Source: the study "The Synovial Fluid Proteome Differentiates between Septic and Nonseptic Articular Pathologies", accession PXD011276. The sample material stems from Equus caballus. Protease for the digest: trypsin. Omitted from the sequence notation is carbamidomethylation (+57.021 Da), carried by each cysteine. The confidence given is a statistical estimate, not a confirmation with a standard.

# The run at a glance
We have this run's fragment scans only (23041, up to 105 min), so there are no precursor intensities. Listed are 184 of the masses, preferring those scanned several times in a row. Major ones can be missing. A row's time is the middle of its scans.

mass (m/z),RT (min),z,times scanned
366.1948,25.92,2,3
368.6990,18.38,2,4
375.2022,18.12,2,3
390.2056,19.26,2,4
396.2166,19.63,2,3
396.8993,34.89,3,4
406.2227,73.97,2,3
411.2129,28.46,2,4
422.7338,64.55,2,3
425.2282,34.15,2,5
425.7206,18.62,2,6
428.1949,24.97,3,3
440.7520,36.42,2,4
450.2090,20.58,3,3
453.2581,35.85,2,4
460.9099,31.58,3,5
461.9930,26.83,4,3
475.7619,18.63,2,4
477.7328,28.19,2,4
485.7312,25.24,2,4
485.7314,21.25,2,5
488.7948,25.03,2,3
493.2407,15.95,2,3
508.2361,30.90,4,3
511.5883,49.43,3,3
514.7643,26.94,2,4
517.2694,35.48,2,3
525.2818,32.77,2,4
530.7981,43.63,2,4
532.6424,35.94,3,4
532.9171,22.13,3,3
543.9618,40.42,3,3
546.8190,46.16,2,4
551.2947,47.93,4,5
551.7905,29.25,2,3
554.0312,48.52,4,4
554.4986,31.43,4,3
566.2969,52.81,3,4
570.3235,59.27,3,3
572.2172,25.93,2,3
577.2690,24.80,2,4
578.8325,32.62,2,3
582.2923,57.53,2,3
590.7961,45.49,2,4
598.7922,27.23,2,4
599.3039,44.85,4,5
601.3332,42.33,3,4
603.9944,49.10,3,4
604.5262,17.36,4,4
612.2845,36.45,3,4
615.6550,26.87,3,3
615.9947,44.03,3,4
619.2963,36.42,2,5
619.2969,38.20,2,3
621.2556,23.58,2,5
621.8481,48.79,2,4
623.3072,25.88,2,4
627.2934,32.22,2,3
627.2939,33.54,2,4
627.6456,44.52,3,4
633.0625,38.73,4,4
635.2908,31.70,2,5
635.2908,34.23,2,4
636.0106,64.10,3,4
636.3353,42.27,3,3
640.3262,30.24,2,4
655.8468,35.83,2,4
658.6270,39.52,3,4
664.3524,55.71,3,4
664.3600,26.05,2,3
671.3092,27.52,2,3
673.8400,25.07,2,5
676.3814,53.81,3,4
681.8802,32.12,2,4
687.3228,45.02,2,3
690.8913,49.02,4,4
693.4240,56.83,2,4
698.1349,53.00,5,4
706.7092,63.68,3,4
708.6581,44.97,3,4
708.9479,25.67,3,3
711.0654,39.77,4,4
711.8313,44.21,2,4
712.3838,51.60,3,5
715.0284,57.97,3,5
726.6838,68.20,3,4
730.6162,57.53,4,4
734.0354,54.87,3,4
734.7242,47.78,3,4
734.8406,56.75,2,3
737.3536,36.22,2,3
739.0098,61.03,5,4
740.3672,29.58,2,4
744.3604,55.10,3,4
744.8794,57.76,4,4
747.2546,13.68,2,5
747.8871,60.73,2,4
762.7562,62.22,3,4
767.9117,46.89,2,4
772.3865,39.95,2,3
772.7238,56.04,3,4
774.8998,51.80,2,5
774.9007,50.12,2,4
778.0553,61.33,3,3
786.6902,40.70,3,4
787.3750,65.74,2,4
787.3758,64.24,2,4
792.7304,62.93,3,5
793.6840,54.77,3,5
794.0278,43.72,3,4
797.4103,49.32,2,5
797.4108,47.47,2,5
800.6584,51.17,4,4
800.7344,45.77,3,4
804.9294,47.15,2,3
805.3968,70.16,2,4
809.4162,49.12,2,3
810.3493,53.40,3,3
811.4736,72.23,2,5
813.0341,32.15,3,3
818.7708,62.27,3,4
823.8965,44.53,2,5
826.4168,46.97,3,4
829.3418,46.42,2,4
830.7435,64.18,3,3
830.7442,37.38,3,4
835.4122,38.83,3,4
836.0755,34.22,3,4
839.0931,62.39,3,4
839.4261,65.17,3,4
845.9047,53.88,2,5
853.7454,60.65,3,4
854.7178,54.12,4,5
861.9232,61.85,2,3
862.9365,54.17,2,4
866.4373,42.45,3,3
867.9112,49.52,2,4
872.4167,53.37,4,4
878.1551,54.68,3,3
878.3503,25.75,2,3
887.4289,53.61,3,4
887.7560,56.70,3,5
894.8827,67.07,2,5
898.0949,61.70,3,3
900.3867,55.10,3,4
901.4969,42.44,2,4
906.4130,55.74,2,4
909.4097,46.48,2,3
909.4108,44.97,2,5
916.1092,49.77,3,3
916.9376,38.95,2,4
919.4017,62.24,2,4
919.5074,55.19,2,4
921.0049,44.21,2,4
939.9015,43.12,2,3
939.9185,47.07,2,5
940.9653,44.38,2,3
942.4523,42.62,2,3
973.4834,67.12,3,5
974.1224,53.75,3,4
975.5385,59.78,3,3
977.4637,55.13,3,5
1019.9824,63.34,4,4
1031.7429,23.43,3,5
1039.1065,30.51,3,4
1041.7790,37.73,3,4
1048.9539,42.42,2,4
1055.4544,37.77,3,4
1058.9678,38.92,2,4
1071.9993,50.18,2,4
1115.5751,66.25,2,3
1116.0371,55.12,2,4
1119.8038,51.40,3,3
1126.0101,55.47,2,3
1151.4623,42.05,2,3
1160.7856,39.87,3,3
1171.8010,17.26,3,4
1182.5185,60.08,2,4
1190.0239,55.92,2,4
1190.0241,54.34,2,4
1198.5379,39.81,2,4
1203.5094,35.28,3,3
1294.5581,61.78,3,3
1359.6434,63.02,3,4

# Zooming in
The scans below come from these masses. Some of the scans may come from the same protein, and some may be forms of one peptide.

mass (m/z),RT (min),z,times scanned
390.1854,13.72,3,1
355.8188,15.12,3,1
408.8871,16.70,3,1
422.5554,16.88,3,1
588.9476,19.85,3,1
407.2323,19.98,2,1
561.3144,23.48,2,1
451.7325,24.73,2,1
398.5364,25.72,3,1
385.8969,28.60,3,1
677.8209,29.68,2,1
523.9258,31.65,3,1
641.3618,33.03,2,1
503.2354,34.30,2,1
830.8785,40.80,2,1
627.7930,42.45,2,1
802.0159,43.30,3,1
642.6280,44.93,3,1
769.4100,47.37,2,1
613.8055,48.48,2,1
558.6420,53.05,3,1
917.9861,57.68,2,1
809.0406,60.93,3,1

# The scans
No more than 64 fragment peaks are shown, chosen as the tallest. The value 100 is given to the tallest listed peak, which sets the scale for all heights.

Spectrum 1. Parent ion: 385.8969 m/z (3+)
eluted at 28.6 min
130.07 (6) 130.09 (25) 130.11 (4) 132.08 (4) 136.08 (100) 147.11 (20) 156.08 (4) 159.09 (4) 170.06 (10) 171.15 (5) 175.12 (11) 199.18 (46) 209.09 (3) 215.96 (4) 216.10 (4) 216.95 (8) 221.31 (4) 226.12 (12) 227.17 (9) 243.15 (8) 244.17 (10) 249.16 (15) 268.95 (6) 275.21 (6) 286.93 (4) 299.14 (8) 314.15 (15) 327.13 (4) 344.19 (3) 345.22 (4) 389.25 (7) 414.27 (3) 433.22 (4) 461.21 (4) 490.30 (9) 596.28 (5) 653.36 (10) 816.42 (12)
Proposed sequence: LLIYYTNKK
Posterior probability: 0.99
Peak assignments:
- 147.11: y1
- 275.21: y2
- 389.25: y3
- 490.30: y4
- 653.36: y5
- 816.42: y6
- 227.17: b2
- 130.09: y1-NH3
- 199.18: a2
- 216.10: int TN
- 243.15: int NK
- 299.14: int YY-CO
- 327.13: int YY
- 344.19: int TNK
- 136.08: immonium Y

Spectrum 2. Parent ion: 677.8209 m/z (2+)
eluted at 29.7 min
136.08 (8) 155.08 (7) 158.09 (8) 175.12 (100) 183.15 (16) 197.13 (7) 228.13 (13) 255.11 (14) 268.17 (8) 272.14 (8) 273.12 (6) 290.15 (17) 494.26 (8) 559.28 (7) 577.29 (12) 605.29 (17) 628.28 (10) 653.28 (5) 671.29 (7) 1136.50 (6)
Proposed sequence: no peptide assigned

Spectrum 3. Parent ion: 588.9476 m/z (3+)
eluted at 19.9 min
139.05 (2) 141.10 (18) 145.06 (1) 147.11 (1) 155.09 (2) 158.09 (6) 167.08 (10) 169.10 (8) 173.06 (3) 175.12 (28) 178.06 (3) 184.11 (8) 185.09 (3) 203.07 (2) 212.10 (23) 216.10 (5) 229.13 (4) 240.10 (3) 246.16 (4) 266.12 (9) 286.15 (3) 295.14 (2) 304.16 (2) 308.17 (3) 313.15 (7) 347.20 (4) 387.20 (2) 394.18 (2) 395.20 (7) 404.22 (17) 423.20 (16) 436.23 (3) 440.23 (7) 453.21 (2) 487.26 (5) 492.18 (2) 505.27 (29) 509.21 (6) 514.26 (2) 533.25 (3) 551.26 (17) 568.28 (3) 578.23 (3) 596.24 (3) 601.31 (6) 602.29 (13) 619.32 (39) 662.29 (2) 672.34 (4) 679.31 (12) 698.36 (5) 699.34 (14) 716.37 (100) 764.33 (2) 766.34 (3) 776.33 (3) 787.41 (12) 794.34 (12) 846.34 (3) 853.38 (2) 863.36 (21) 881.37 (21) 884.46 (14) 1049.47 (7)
Proposed sequence: DGLHQQDSPAPNTGTAR
Posterior probability: 0.99
Peak assignments:
- 175.12: y1
- 246.16: y2
- 347.20: y3
- 404.22: y4
- 505.27: y5
- 619.32: y6
- 716.37: y7
- 787.41: y8
- 884.46: y9
- 173.06: b2
- 423.20: b4
- 212.10: b4++
- 551.26: b5
- 679.31: b6
- 794.34: b7
- 881.37: b8
- 1049.47: b10
- 158.09: y1-NH3
- 229.13: y2-NH3
- 387.20: y4-NH3
- 487.26: y5-H2O
- 601.31: y6-H2O
- 602.29: y6-NH3
- 698.36: y7-H2O
- 699.34: y7-NH3
- 533.25: b5-H2O
- 662.29: b6-NH3
- 776.33: b7-H2O
- 863.36: b8-H2O
- 145.06: a2
- 395.20: a4
- 766.34: a7
- 853.38: a8
- 141.10: int PA-CO
- 167.08: int SP-H2O
- 169.10: int PA
- 185.09: int SP
- 203.07: int DS
- 216.10: int NT
- 266.12: int HQ
- 295.14: int PNT-H2O
- 308.17: int GLH
- 313.15: int PNT
- 394.18: int HQQ
- 436.23: int GLHQ
- 509.21: int HQQD

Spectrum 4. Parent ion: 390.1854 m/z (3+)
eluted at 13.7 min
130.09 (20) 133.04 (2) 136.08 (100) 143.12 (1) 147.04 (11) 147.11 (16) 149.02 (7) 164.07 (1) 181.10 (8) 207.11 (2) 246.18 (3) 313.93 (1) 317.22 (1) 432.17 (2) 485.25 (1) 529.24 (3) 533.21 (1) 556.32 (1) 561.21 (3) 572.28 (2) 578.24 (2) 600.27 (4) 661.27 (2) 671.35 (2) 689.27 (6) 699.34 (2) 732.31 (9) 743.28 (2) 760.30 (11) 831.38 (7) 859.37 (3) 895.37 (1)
Proposed sequence: YCDREQAVK
Posterior probability: 0.90
Peak assignments:
- 147.11: y1
- 246.18: y2
- 317.22: y3
- 130.09: y1-NH3
- 432.17: int CDR
- 485.25: int REQA
- 529.24: int DREQ
- 561.21: int CDRE
- 133.04: immonium C(cam)
- 136.08: immonium Y

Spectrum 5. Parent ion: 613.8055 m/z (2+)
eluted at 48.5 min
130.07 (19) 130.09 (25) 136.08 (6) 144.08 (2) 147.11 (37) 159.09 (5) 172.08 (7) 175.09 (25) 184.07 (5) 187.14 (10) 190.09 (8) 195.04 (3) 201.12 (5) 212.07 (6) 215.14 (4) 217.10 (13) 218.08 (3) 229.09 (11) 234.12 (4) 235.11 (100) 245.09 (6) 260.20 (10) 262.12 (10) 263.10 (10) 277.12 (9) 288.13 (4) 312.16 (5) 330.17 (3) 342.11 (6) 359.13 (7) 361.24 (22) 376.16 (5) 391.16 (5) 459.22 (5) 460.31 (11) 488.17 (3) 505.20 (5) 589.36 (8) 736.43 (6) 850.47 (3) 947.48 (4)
Proposed sequence: DFNNFEVTIK
Posterior probability: 0.99
Peak assignments:
- 147.11: y1
- 260.20: y2
- 361.24: y3
- 460.31: y4
- 589.36: y5
- 736.43: y6
- 850.47: y7
- 263.10: b2
- 130.09: y1-NH3
- 947.48: y8-NH3
- 245.09: b2-H2O
- 359.13: b3-H2O
- 235.11: a2
- 187.14: int TI-CO
- 201.12: int VT
- 215.14: int TI
- 229.09: int NN
- 234.12: int FN-CO
- 262.12: int FN
- 277.12: int FE
- 312.16: int EVT-H2O
- 330.17: int EVT
- 376.16: int FNN
- 391.16: int NFE
- 505.20: int NNFE

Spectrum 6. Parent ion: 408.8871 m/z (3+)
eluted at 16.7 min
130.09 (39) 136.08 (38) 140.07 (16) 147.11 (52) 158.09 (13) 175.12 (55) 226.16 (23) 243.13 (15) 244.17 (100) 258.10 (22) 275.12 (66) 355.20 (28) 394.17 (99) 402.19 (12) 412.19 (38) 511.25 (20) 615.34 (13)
Proposed sequence: HHHVVLEEPK
Posterior probability: 0.99
Peak assignments:
- 147.11: y1
- 244.17: y2
- 615.34: y5
- 275.12: b2
- 412.19: b3
- 511.25: b4
- 130.09: y1-NH3
- 226.16: y2-H2O
- 355.20: y3-H2O
- 394.17: b3-H2O
- 243.13: int LE

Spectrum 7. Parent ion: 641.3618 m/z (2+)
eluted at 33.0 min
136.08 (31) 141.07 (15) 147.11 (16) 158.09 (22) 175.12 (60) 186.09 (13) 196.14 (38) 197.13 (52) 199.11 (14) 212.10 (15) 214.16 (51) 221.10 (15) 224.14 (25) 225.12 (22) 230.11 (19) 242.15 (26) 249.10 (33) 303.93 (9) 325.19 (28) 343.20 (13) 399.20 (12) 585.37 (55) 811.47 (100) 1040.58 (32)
Proposed sequence: QLTQPEPTLVR
Posterior probability: 0.99
Peak assignments:
- 175.12: y1
- 585.37: y5
- 811.47: y7
- 1040.58: y9
- 242.15: b2
- 343.20: b3
- 158.09: y1-NH3
- 224.14: b2-H2O
- 225.12: b2-NH3
- 325.19: b3-H2O
- 214.16: a2
- 199.11: int PT
- 212.10: int TQ-H2O
- 230.11: int TQ

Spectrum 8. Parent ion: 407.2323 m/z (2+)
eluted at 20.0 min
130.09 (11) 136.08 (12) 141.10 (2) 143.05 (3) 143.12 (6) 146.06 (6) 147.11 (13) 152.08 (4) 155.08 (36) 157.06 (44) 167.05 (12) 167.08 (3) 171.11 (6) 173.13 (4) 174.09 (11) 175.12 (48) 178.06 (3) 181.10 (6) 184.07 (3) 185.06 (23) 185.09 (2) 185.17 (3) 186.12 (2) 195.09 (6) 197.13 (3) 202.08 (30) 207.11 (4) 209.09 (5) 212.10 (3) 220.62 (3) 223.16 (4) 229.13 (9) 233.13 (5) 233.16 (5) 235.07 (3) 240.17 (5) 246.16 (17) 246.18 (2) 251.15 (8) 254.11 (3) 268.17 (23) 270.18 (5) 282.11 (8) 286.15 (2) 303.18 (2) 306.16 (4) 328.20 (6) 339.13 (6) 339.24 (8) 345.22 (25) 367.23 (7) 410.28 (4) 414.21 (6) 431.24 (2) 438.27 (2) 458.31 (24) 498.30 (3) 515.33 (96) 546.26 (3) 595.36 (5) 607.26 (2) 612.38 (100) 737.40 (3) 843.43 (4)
Proposed sequence: GGSPVLGAR
Posterior probability: 0.99
Peak assignments:
- 175.12: y1
- 246.16: y2
- 303.18: y3
- 515.33: y5
- 612.38: y6
- 202.08: b3
- 229.13: y2-NH3
- 286.15: y3-NH3
- 498.30: y5-NH3
- 595.36: y6-NH3
- 184.07: b3-H2O
- 174.09: a3
- 143.12: int LG-CO
- 167.08: int SP-H2O
- 171.11: int LG
- 185.09: int SP
- 197.13: int PV
- 270.18: int VLG
- 367.23: int PVLG
- 438.27: int PVLGA

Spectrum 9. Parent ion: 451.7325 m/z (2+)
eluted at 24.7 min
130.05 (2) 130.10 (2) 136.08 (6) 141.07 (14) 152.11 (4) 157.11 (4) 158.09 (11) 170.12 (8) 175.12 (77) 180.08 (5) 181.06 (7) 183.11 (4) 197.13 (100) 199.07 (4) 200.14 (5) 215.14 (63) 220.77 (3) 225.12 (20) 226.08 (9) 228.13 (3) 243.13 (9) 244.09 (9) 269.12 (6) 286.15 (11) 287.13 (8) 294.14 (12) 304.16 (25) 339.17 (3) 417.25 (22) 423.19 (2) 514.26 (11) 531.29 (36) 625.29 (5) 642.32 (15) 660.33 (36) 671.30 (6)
Proposed sequence: ELENLER
Posterior probability: 0.99
Peak assignments:
- 175.12: y1
- 304.16: y2
- 417.25: y3
- 531.29: y4
- 660.33: y5
- 243.13: b2
- 157.11: y1-H2O
- 158.09: y1-NH3
- 286.15: y2-H2O
- 287.13: y2-NH3
- 514.26: y4-NH3
- 642.32: y5-H2O
- 225.12: b2-H2O
- 215.14: a2
- 200.14: int NL-CO
- 226.08: int EN-H2O
- 228.13: int NL
- 244.09: int EN

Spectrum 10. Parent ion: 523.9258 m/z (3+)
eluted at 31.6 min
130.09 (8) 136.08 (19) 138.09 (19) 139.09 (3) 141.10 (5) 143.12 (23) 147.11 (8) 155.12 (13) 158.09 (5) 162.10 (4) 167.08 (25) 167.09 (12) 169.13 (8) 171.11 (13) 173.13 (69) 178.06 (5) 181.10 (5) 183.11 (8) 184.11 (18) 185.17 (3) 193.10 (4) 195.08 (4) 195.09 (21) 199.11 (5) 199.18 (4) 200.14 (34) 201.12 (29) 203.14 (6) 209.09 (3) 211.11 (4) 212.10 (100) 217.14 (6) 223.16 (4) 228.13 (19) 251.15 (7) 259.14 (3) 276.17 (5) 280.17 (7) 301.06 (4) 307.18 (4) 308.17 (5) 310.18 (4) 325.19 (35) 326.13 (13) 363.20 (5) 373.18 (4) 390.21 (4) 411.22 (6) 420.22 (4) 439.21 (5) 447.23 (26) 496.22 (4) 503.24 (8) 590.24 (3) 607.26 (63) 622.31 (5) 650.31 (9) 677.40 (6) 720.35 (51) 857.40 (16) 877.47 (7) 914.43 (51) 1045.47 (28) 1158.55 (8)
Proposed sequence: VTPNLMGHLCGNTR
Posterior probability: 0.99
Peak assignments:
- 276.17: y2
- 390.21: y3
- 447.23: y4
- 607.26: y5
- 720.35: y6
- 857.40: y7
- 914.43: y8
- 1045.47: y9
- 1158.55: y10
- 201.12: b2
- 158.09: y1-NH3
- 259.14: y2-NH3
- 373.18: y3-NH3
- 590.24: y5-NH3
- 183.11: b2-H2O
- 280.17: b3-H2O
- 173.13: a2
- 167.09: int GH-CO
- 171.11: int TP-CO
- 181.10: int TP-H2O
- 184.11: int PN-CO
- 195.09: int GH
- 199.11: int TP
- 200.14: int NL-CO
- 212.10: int PN
- 223.16: int HL-CO
- 228.13: int NL
- 251.15: int HL
- 308.17: int GHL
- 325.19: int PNL
- 326.13: int MGH
- 439.21: int LMGH
- 650.31: int PNLMGH

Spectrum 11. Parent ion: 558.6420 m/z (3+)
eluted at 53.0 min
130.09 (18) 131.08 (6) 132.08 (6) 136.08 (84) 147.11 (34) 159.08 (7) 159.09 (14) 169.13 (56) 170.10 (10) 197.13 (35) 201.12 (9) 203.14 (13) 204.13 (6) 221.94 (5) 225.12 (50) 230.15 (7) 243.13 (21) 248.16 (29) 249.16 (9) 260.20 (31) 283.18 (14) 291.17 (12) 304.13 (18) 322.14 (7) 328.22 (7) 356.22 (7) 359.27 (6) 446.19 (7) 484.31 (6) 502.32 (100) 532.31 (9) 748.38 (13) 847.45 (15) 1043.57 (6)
Proposed sequence: GTYIPVPVVSELQSGK
Posterior probability: 0.99
Peak assignments:
- 147.11: y1
- 204.13: y2
- 291.17: y3
- 532.31: y5
- 748.38: y7
- 847.45: y8
- 1043.57: y10
- 159.08: b2
- 322.14: b3
- 130.09: y1-NH3
- 304.13: b3-H2O
- 131.08: a2
- 136.08: immonium Y

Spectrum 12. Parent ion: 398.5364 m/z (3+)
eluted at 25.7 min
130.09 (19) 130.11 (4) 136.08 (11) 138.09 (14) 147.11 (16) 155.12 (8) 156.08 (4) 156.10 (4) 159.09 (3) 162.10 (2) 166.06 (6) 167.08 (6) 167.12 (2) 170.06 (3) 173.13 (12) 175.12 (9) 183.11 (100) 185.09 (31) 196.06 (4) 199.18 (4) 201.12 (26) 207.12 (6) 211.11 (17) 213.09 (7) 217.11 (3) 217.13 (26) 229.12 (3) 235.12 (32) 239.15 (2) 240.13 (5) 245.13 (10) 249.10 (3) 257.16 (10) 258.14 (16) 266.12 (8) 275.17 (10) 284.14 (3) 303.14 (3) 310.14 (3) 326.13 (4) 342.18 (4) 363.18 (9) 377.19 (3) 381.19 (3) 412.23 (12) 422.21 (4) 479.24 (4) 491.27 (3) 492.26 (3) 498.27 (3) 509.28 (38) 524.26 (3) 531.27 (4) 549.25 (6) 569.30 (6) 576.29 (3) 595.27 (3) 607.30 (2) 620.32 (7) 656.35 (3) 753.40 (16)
Proposed sequence: EVDPPFPHQK
Posterior probability: 0.99
Peak assignments:
- 147.11: y1
- 275.17: y2
- 138.09: y2++
- 412.23: y3
- 509.28: y4
- 656.35: y5
- 753.40: y6
- 229.12: b2
- 130.09: y1-NH3
- 257.16: y2-H2O
- 258.14: y2-NH3
- 491.27: y4-H2O
- 492.26: y4-NH3
- 524.26: y9-NH3++
- 211.11: b2-H2O
- 326.13: b3-H2O
- 201.12: a2
- 310.14: int DPP
- 342.18: int PPF
- 363.18: int PHQ
- 479.24: int PFPH
- 576.29: int PPFPH
- 607.30: int PFPHQ

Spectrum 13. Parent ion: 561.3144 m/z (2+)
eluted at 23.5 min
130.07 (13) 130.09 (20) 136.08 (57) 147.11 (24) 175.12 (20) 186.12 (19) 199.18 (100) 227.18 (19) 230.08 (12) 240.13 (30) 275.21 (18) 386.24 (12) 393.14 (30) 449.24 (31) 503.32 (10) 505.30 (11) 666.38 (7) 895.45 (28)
Proposed sequence: LINDYVEKK
Posterior probability: 0.99
Peak assignments:
- 147.11: y1
- 275.21: y2
- 503.32: y4
- 666.38: y5
- 895.45: y7
- 227.18: b2
- 130.09: y1-NH3
- 386.24: y3-H2O
- 199.18: a2
- 230.08: int ND
- 393.14: int NDY
- 136.08: immonium Y

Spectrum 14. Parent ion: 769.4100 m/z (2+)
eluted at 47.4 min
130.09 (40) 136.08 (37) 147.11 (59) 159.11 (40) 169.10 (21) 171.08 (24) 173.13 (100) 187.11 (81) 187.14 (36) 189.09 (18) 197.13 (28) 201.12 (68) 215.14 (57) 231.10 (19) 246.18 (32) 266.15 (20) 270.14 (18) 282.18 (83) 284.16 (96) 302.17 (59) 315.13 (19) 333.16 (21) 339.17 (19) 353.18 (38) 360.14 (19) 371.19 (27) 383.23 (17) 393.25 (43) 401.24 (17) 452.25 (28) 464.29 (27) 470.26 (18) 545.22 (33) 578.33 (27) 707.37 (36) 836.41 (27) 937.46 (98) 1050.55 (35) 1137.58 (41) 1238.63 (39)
Proposed sequence: VSITSITEENAFVK
Posterior probability: 0.99
Peak assignments:
- 147.11: y1
- 246.18: y2
- 393.25: y3
- 464.29: y4
- 578.33: y5
- 707.37: y6
- 836.41: y7
- 937.46: y8
- 1050.55: y9
- 1137.58: y10
- 1238.63: y11
- 187.11: b2
- 401.24: b4
- 130.09: y1-NH3
- 169.10: b2-H2O
- 282.18: b3-H2O
- 383.23: b4-H2O
- 470.26: b5-H2O
- 159.11: a2
- 171.08: int TS-H2O
- 173.13: int SI-CO
- 187.14: int IT-CO
- 189.09: int TS
- 197.13: int IT-H2O
- 201.12: int SI
- 215.14: int IT
- 231.10: int TE
- 284.16: int SIT-H2O
- 302.17: int SIT
- 315.13: int ENA
- 333.16: int NAF
- 360.14: int TEE

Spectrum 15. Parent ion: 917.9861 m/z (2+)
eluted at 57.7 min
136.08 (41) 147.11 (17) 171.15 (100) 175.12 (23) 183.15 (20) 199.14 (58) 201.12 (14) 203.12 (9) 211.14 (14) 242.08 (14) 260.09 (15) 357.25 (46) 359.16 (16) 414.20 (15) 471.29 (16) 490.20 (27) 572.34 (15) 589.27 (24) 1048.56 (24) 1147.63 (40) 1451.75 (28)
Proposed sequence: VVGSDMVVTVEFTNPLK
Posterior probability: 0.99
Peak assignments:
- 147.11: y1
- 357.25: y3
- 471.29: y4
- 572.34: y5
- 1048.56: y9
- 1147.63: y10
- 199.14: b2
- 589.27: b6
- 171.15: a2
- 183.15: int PL-CO
- 201.12: int VT
- 211.14: int PL
- 242.08: int GSD-H2O
- 260.09: int GSD
- 359.16: int VGSD

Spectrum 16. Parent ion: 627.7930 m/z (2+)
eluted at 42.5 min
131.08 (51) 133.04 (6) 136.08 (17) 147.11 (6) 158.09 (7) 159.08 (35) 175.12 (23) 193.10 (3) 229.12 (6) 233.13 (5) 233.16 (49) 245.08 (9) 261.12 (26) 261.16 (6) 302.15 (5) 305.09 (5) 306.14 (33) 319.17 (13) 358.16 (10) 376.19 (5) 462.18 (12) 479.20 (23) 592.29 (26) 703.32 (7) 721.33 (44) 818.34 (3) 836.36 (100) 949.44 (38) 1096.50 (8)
Proposed sequence: SAFIDELCGSR
Posterior probability: 0.99
Peak assignments:
- 175.12: y1
- 319.17: y3
- 479.20: y4
- 592.29: y5
- 721.33: y6
- 836.36: y7
- 949.44: y8
- 1096.50: y9
- 159.08: b2
- 306.14: b3
- 158.09: y1-NH3
- 302.15: y3-NH3
- 462.18: y4-NH3
- 703.32: y6-H2O
- 818.34: y7-H2O
- 131.08: a2
- 229.12: int ID
- 233.16: int FI-CO
- 245.08: int DE
- 261.16: int FI
- 305.09: int CGS
- 358.16: int IDE
- 376.19: int FID
- 133.04: immonium C(cam)

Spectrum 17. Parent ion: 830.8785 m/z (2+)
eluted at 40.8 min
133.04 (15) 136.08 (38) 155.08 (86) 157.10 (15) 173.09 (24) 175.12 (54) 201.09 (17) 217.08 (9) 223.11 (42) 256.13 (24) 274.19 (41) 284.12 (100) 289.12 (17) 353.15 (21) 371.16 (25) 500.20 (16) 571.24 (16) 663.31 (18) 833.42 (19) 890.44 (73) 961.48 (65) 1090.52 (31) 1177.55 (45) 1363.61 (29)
Proposed sequence: EAPGESEAGGLMEEVR
Posterior probability: 0.99
Peak assignments:
- 175.12: y1
- 274.19: y2
- 663.31: y5
- 833.42: y7
- 890.44: y8
- 961.48: y9
- 1090.52: y10
- 1177.55: y11
- 1363.61: y13
- 201.09: b2
- 571.24: b6
- 173.09: a2
- 155.08: int PG
- 217.08: int ES
- 284.12: int PGE
- 371.16: int PGES
- 500.20: int PGESE

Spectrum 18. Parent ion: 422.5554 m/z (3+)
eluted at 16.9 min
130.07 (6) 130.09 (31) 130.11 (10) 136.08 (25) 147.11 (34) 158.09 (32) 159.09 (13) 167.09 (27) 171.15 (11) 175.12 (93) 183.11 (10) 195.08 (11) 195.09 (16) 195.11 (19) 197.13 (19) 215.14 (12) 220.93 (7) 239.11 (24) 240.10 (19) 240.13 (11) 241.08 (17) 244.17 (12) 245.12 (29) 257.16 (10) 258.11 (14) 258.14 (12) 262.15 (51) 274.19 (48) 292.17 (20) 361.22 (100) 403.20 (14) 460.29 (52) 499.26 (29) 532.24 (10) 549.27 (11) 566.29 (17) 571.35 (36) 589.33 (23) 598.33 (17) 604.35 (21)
Proposed sequence: KYEQQEVVSR
Posterior probability: 0.99
Peak assignments:
- 175.12: y1
- 262.15: y2
- 361.22: y3
- 460.29: y4
- 589.33: y5
- 292.17: b2
- 549.27: b4
- 158.09: y1-NH3
- 245.12: y2-NH3
- 403.20: b3-H2O
- 532.24: b4-NH3
- 240.10: int EQ-H2O
- 258.11: int EQ
- 136.08: immonium Y

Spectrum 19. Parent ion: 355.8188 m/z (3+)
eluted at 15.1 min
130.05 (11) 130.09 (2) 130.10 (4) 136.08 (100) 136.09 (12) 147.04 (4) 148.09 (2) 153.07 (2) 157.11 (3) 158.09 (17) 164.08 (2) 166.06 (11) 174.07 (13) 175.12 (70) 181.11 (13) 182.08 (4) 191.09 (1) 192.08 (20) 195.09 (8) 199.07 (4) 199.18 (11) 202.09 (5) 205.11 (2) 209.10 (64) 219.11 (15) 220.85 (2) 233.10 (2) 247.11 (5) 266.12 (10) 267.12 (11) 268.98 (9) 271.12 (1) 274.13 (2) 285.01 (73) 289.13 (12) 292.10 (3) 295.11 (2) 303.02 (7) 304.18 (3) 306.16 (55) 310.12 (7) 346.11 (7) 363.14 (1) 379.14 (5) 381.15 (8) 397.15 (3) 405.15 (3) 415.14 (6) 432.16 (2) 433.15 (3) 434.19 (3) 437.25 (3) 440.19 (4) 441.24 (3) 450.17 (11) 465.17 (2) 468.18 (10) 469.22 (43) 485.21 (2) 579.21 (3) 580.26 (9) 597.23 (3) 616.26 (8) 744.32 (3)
Proposed sequence: AHGDSEYMR
Posterior probability: 0.99
Peak assignments:
- 175.12: y1
- 306.16: y2
- 469.22: y3
- 209.10: b2
- 266.12: b3
- 381.15: b4
- 468.18: b5
- 597.23: b6
- 157.11: y1-H2O
- 158.09: y1-NH3
- 289.13: y2-NH3
- 580.26: y4-H2O
- 191.09: b2-H2O
- 363.14: b4-H2O
- 450.17: b5-H2O
- 579.21: b6-H2O
- 181.11: a2
- 440.19: a5
- 195.09: int HG
- 267.12: int YM-CO
- 295.11: int YM
- 310.12: int HGD
- 397.15: int HGDS
- 136.08: immonium Y

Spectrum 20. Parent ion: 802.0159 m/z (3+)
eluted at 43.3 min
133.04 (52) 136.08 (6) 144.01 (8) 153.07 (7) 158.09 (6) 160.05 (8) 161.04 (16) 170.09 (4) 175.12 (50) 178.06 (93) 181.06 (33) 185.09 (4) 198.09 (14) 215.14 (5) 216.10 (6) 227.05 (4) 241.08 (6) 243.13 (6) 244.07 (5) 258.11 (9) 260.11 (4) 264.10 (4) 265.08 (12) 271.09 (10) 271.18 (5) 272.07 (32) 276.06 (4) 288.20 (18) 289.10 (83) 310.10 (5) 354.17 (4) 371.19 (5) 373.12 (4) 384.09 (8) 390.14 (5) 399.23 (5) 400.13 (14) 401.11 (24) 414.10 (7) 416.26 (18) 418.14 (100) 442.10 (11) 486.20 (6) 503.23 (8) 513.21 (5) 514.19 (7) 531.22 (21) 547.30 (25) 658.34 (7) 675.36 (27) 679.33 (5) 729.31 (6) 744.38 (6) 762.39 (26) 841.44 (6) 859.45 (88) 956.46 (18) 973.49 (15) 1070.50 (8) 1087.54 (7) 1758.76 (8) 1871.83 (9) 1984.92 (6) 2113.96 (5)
Proposed sequence: not identified

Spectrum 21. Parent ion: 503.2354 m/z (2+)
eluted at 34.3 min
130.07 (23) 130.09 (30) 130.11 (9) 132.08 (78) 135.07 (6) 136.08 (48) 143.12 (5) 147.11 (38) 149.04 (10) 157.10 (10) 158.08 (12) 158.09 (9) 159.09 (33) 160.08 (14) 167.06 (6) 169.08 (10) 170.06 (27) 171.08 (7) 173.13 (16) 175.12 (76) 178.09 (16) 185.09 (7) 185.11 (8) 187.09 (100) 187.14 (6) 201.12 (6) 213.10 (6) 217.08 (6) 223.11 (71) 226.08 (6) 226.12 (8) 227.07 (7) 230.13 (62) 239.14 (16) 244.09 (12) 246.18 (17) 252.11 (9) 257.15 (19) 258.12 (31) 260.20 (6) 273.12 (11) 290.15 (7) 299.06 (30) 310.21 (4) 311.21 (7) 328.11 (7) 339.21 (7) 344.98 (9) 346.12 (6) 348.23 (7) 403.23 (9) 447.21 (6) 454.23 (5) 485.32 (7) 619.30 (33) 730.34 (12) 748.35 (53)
Proposed sequence: AWEDTLDR
Posterior probability: 0.95
Peak assignments:
- 175.12: y1
- 290.15: y2
- 403.23: y3
- 619.30: y5
- 748.35: y6
- 258.12: b2
- 158.09: y1-NH3
- 273.12: y2-NH3
- 730.34: y6-H2O
- 230.13: a2
- 328.11: int EDT-H2O
- 346.12: int EDT
- 159.09: immonium W

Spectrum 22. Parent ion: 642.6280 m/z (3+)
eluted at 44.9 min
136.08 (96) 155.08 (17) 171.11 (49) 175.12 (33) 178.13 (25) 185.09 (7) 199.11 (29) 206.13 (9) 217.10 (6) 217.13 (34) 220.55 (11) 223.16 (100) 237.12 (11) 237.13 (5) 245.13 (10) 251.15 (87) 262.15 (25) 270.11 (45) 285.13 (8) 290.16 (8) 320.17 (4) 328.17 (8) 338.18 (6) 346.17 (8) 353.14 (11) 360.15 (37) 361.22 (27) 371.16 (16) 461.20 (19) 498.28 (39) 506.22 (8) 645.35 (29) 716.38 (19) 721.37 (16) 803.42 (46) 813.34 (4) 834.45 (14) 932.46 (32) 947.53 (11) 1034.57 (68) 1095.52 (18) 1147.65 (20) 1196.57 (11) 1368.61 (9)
Proposed sequence: TPFDPGDTYESAFHVSR
Posterior probability: 0.99
Peak assignments:
- 175.12: y1
- 262.15: y2
- 361.22: y3
- 498.28: y4
- 645.35: y5
- 716.38: y6
- 803.42: y7
- 932.46: y8
- 1095.52: y9
- 1196.57: y10
- 1368.61: y12
- 199.11: b2
- 346.17: b3
- 461.20: b4
- 245.13: y2-NH3
- 328.17: b3-H2O
- 813.34: b8-H2O
- 171.11: a2
- 155.08: int PG
- 237.13: int HV
- 270.11: int DPG
- 285.13: int FH
- 360.15: int PFD
- 371.16: int PGDT
- 136.08: immonium Y
Probable co-eluting peptide: HLSLLTIMSNR, 2+, precursor 642.86. Ions: b2 251.15, b3 338.18, y6 721.37, y7 834.45, y8 947.53, y9 1034.57, y10 1147.65

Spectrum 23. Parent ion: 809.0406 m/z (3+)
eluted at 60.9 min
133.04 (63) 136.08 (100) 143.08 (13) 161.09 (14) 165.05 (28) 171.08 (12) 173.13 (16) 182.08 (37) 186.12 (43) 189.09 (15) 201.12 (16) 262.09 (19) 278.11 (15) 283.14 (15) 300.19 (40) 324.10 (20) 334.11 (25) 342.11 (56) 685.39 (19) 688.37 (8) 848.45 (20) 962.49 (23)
Proposed sequence: STGKPTLYNVSLVMSDMASTCY
Posterior probability: 0.90
Peak assignments:
- 182.08: y1
- 342.11: y2
- 189.09: b2
- 685.39: b7
- 848.45: b8
- 962.49: b9
- 324.10: y2-H2O
- 171.08: b2-H2O
- 161.09: a2
- 173.13: int SL-CO
- 186.12: int GK
- 201.12: int SL
- 262.09: int TC
- 278.11: int YN
- 300.19: int VSL
- 334.11: int MSD
- 688.37: int PTLYNV
- 133.04: immonium C(cam)
- 136.08: immonium Y

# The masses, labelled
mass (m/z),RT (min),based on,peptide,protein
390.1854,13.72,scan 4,YCDREQAVK,ECM1
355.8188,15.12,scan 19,AHGDSEYMR,Complement C5 (A0A9L0RMF3)
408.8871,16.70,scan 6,HHHVVLEEPK,IGFBP2
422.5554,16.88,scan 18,KYEQQEVVSR,DBNL
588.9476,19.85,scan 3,DGLHQQDSPAPNTGTAR,Complement C5 (A0A9L0RMF3)
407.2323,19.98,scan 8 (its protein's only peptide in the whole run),GGSPVLGAR,KIRREL2 (rests on one peptide)
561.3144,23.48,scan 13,LINDYVEKK,SERPINA3
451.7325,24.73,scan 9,ELENLER,DKK3
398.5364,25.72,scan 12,EVDPPFPHQK,ECM1
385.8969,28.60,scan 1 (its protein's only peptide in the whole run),LLIYYTNKK,IGL (rests on one peptide)
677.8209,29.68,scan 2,unknown,-
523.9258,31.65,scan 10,VTPNLMGHLCGNTR,ECM1
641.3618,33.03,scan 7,QLTQPEPTLVR,DBNL
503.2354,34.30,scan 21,AWEDTLDR,ECM1
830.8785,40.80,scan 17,EAPGESEAGGLMEEVR,DKK3
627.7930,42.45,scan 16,SAFIDELCGSR,ECM1
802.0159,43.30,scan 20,unknown,-
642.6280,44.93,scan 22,TPFDPGDTYESAFHVSR,SERPINA3
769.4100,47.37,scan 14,VSITSITEENAFVK,Complement C5 (A0A9L0RMF3)
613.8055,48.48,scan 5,DFNNFEVTIK,Complement C5 (A0A9L0RMF3)
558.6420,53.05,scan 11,GTYIPVPVVSELQSGK,F13A1
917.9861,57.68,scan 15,VVGSDMVVTVEFTNPLK,F13A1
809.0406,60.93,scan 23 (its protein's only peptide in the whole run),STGKPTLYNVSLVMSDMASTCY,IGHM (rests on one peptide)

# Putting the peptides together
- Scans 3, 5, 14 and 19: 4 peptides of Complement C5 (C5, A0A9L0RMF3). These scans cover residues 242-251, 1230-1246, 1393-1401 and 1563-1576 of its 1679 residues.
- Scans 4, 10, 12, 16 and 21: 5 peptides of Extracellular matrix protein 1 (ECM1, F6QYS3). These scans cover residues 131-140, 383-399, 439-452 and 488-498 of its 562 residues.
- Scans 7 and 18: 2 peptides of Drebrin-like protein (DBNL, A0A5F5PJ10). These scans cover residues 373-382 and 429-439 of its 565 residues.
- Scans 9 and 17: 2 peptides of Dickkopf-related protein 3 (DKK3, F6WE78). These scans cover residues 421-436 and 438-444 of its 467 residues.
- Scans 11 and 15: 2 peptides of Coagulation factor XIII A chain (F13A1, F6UZI2). These scans cover residues 115-130 and 642-658 of its 732 residues.
- Scans 13 and 22: 2 peptides of Serpin family A member 3 (SERPINA3, F6ZLR1). These scans cover residues 229-237 and 269-285 of its 474 residues.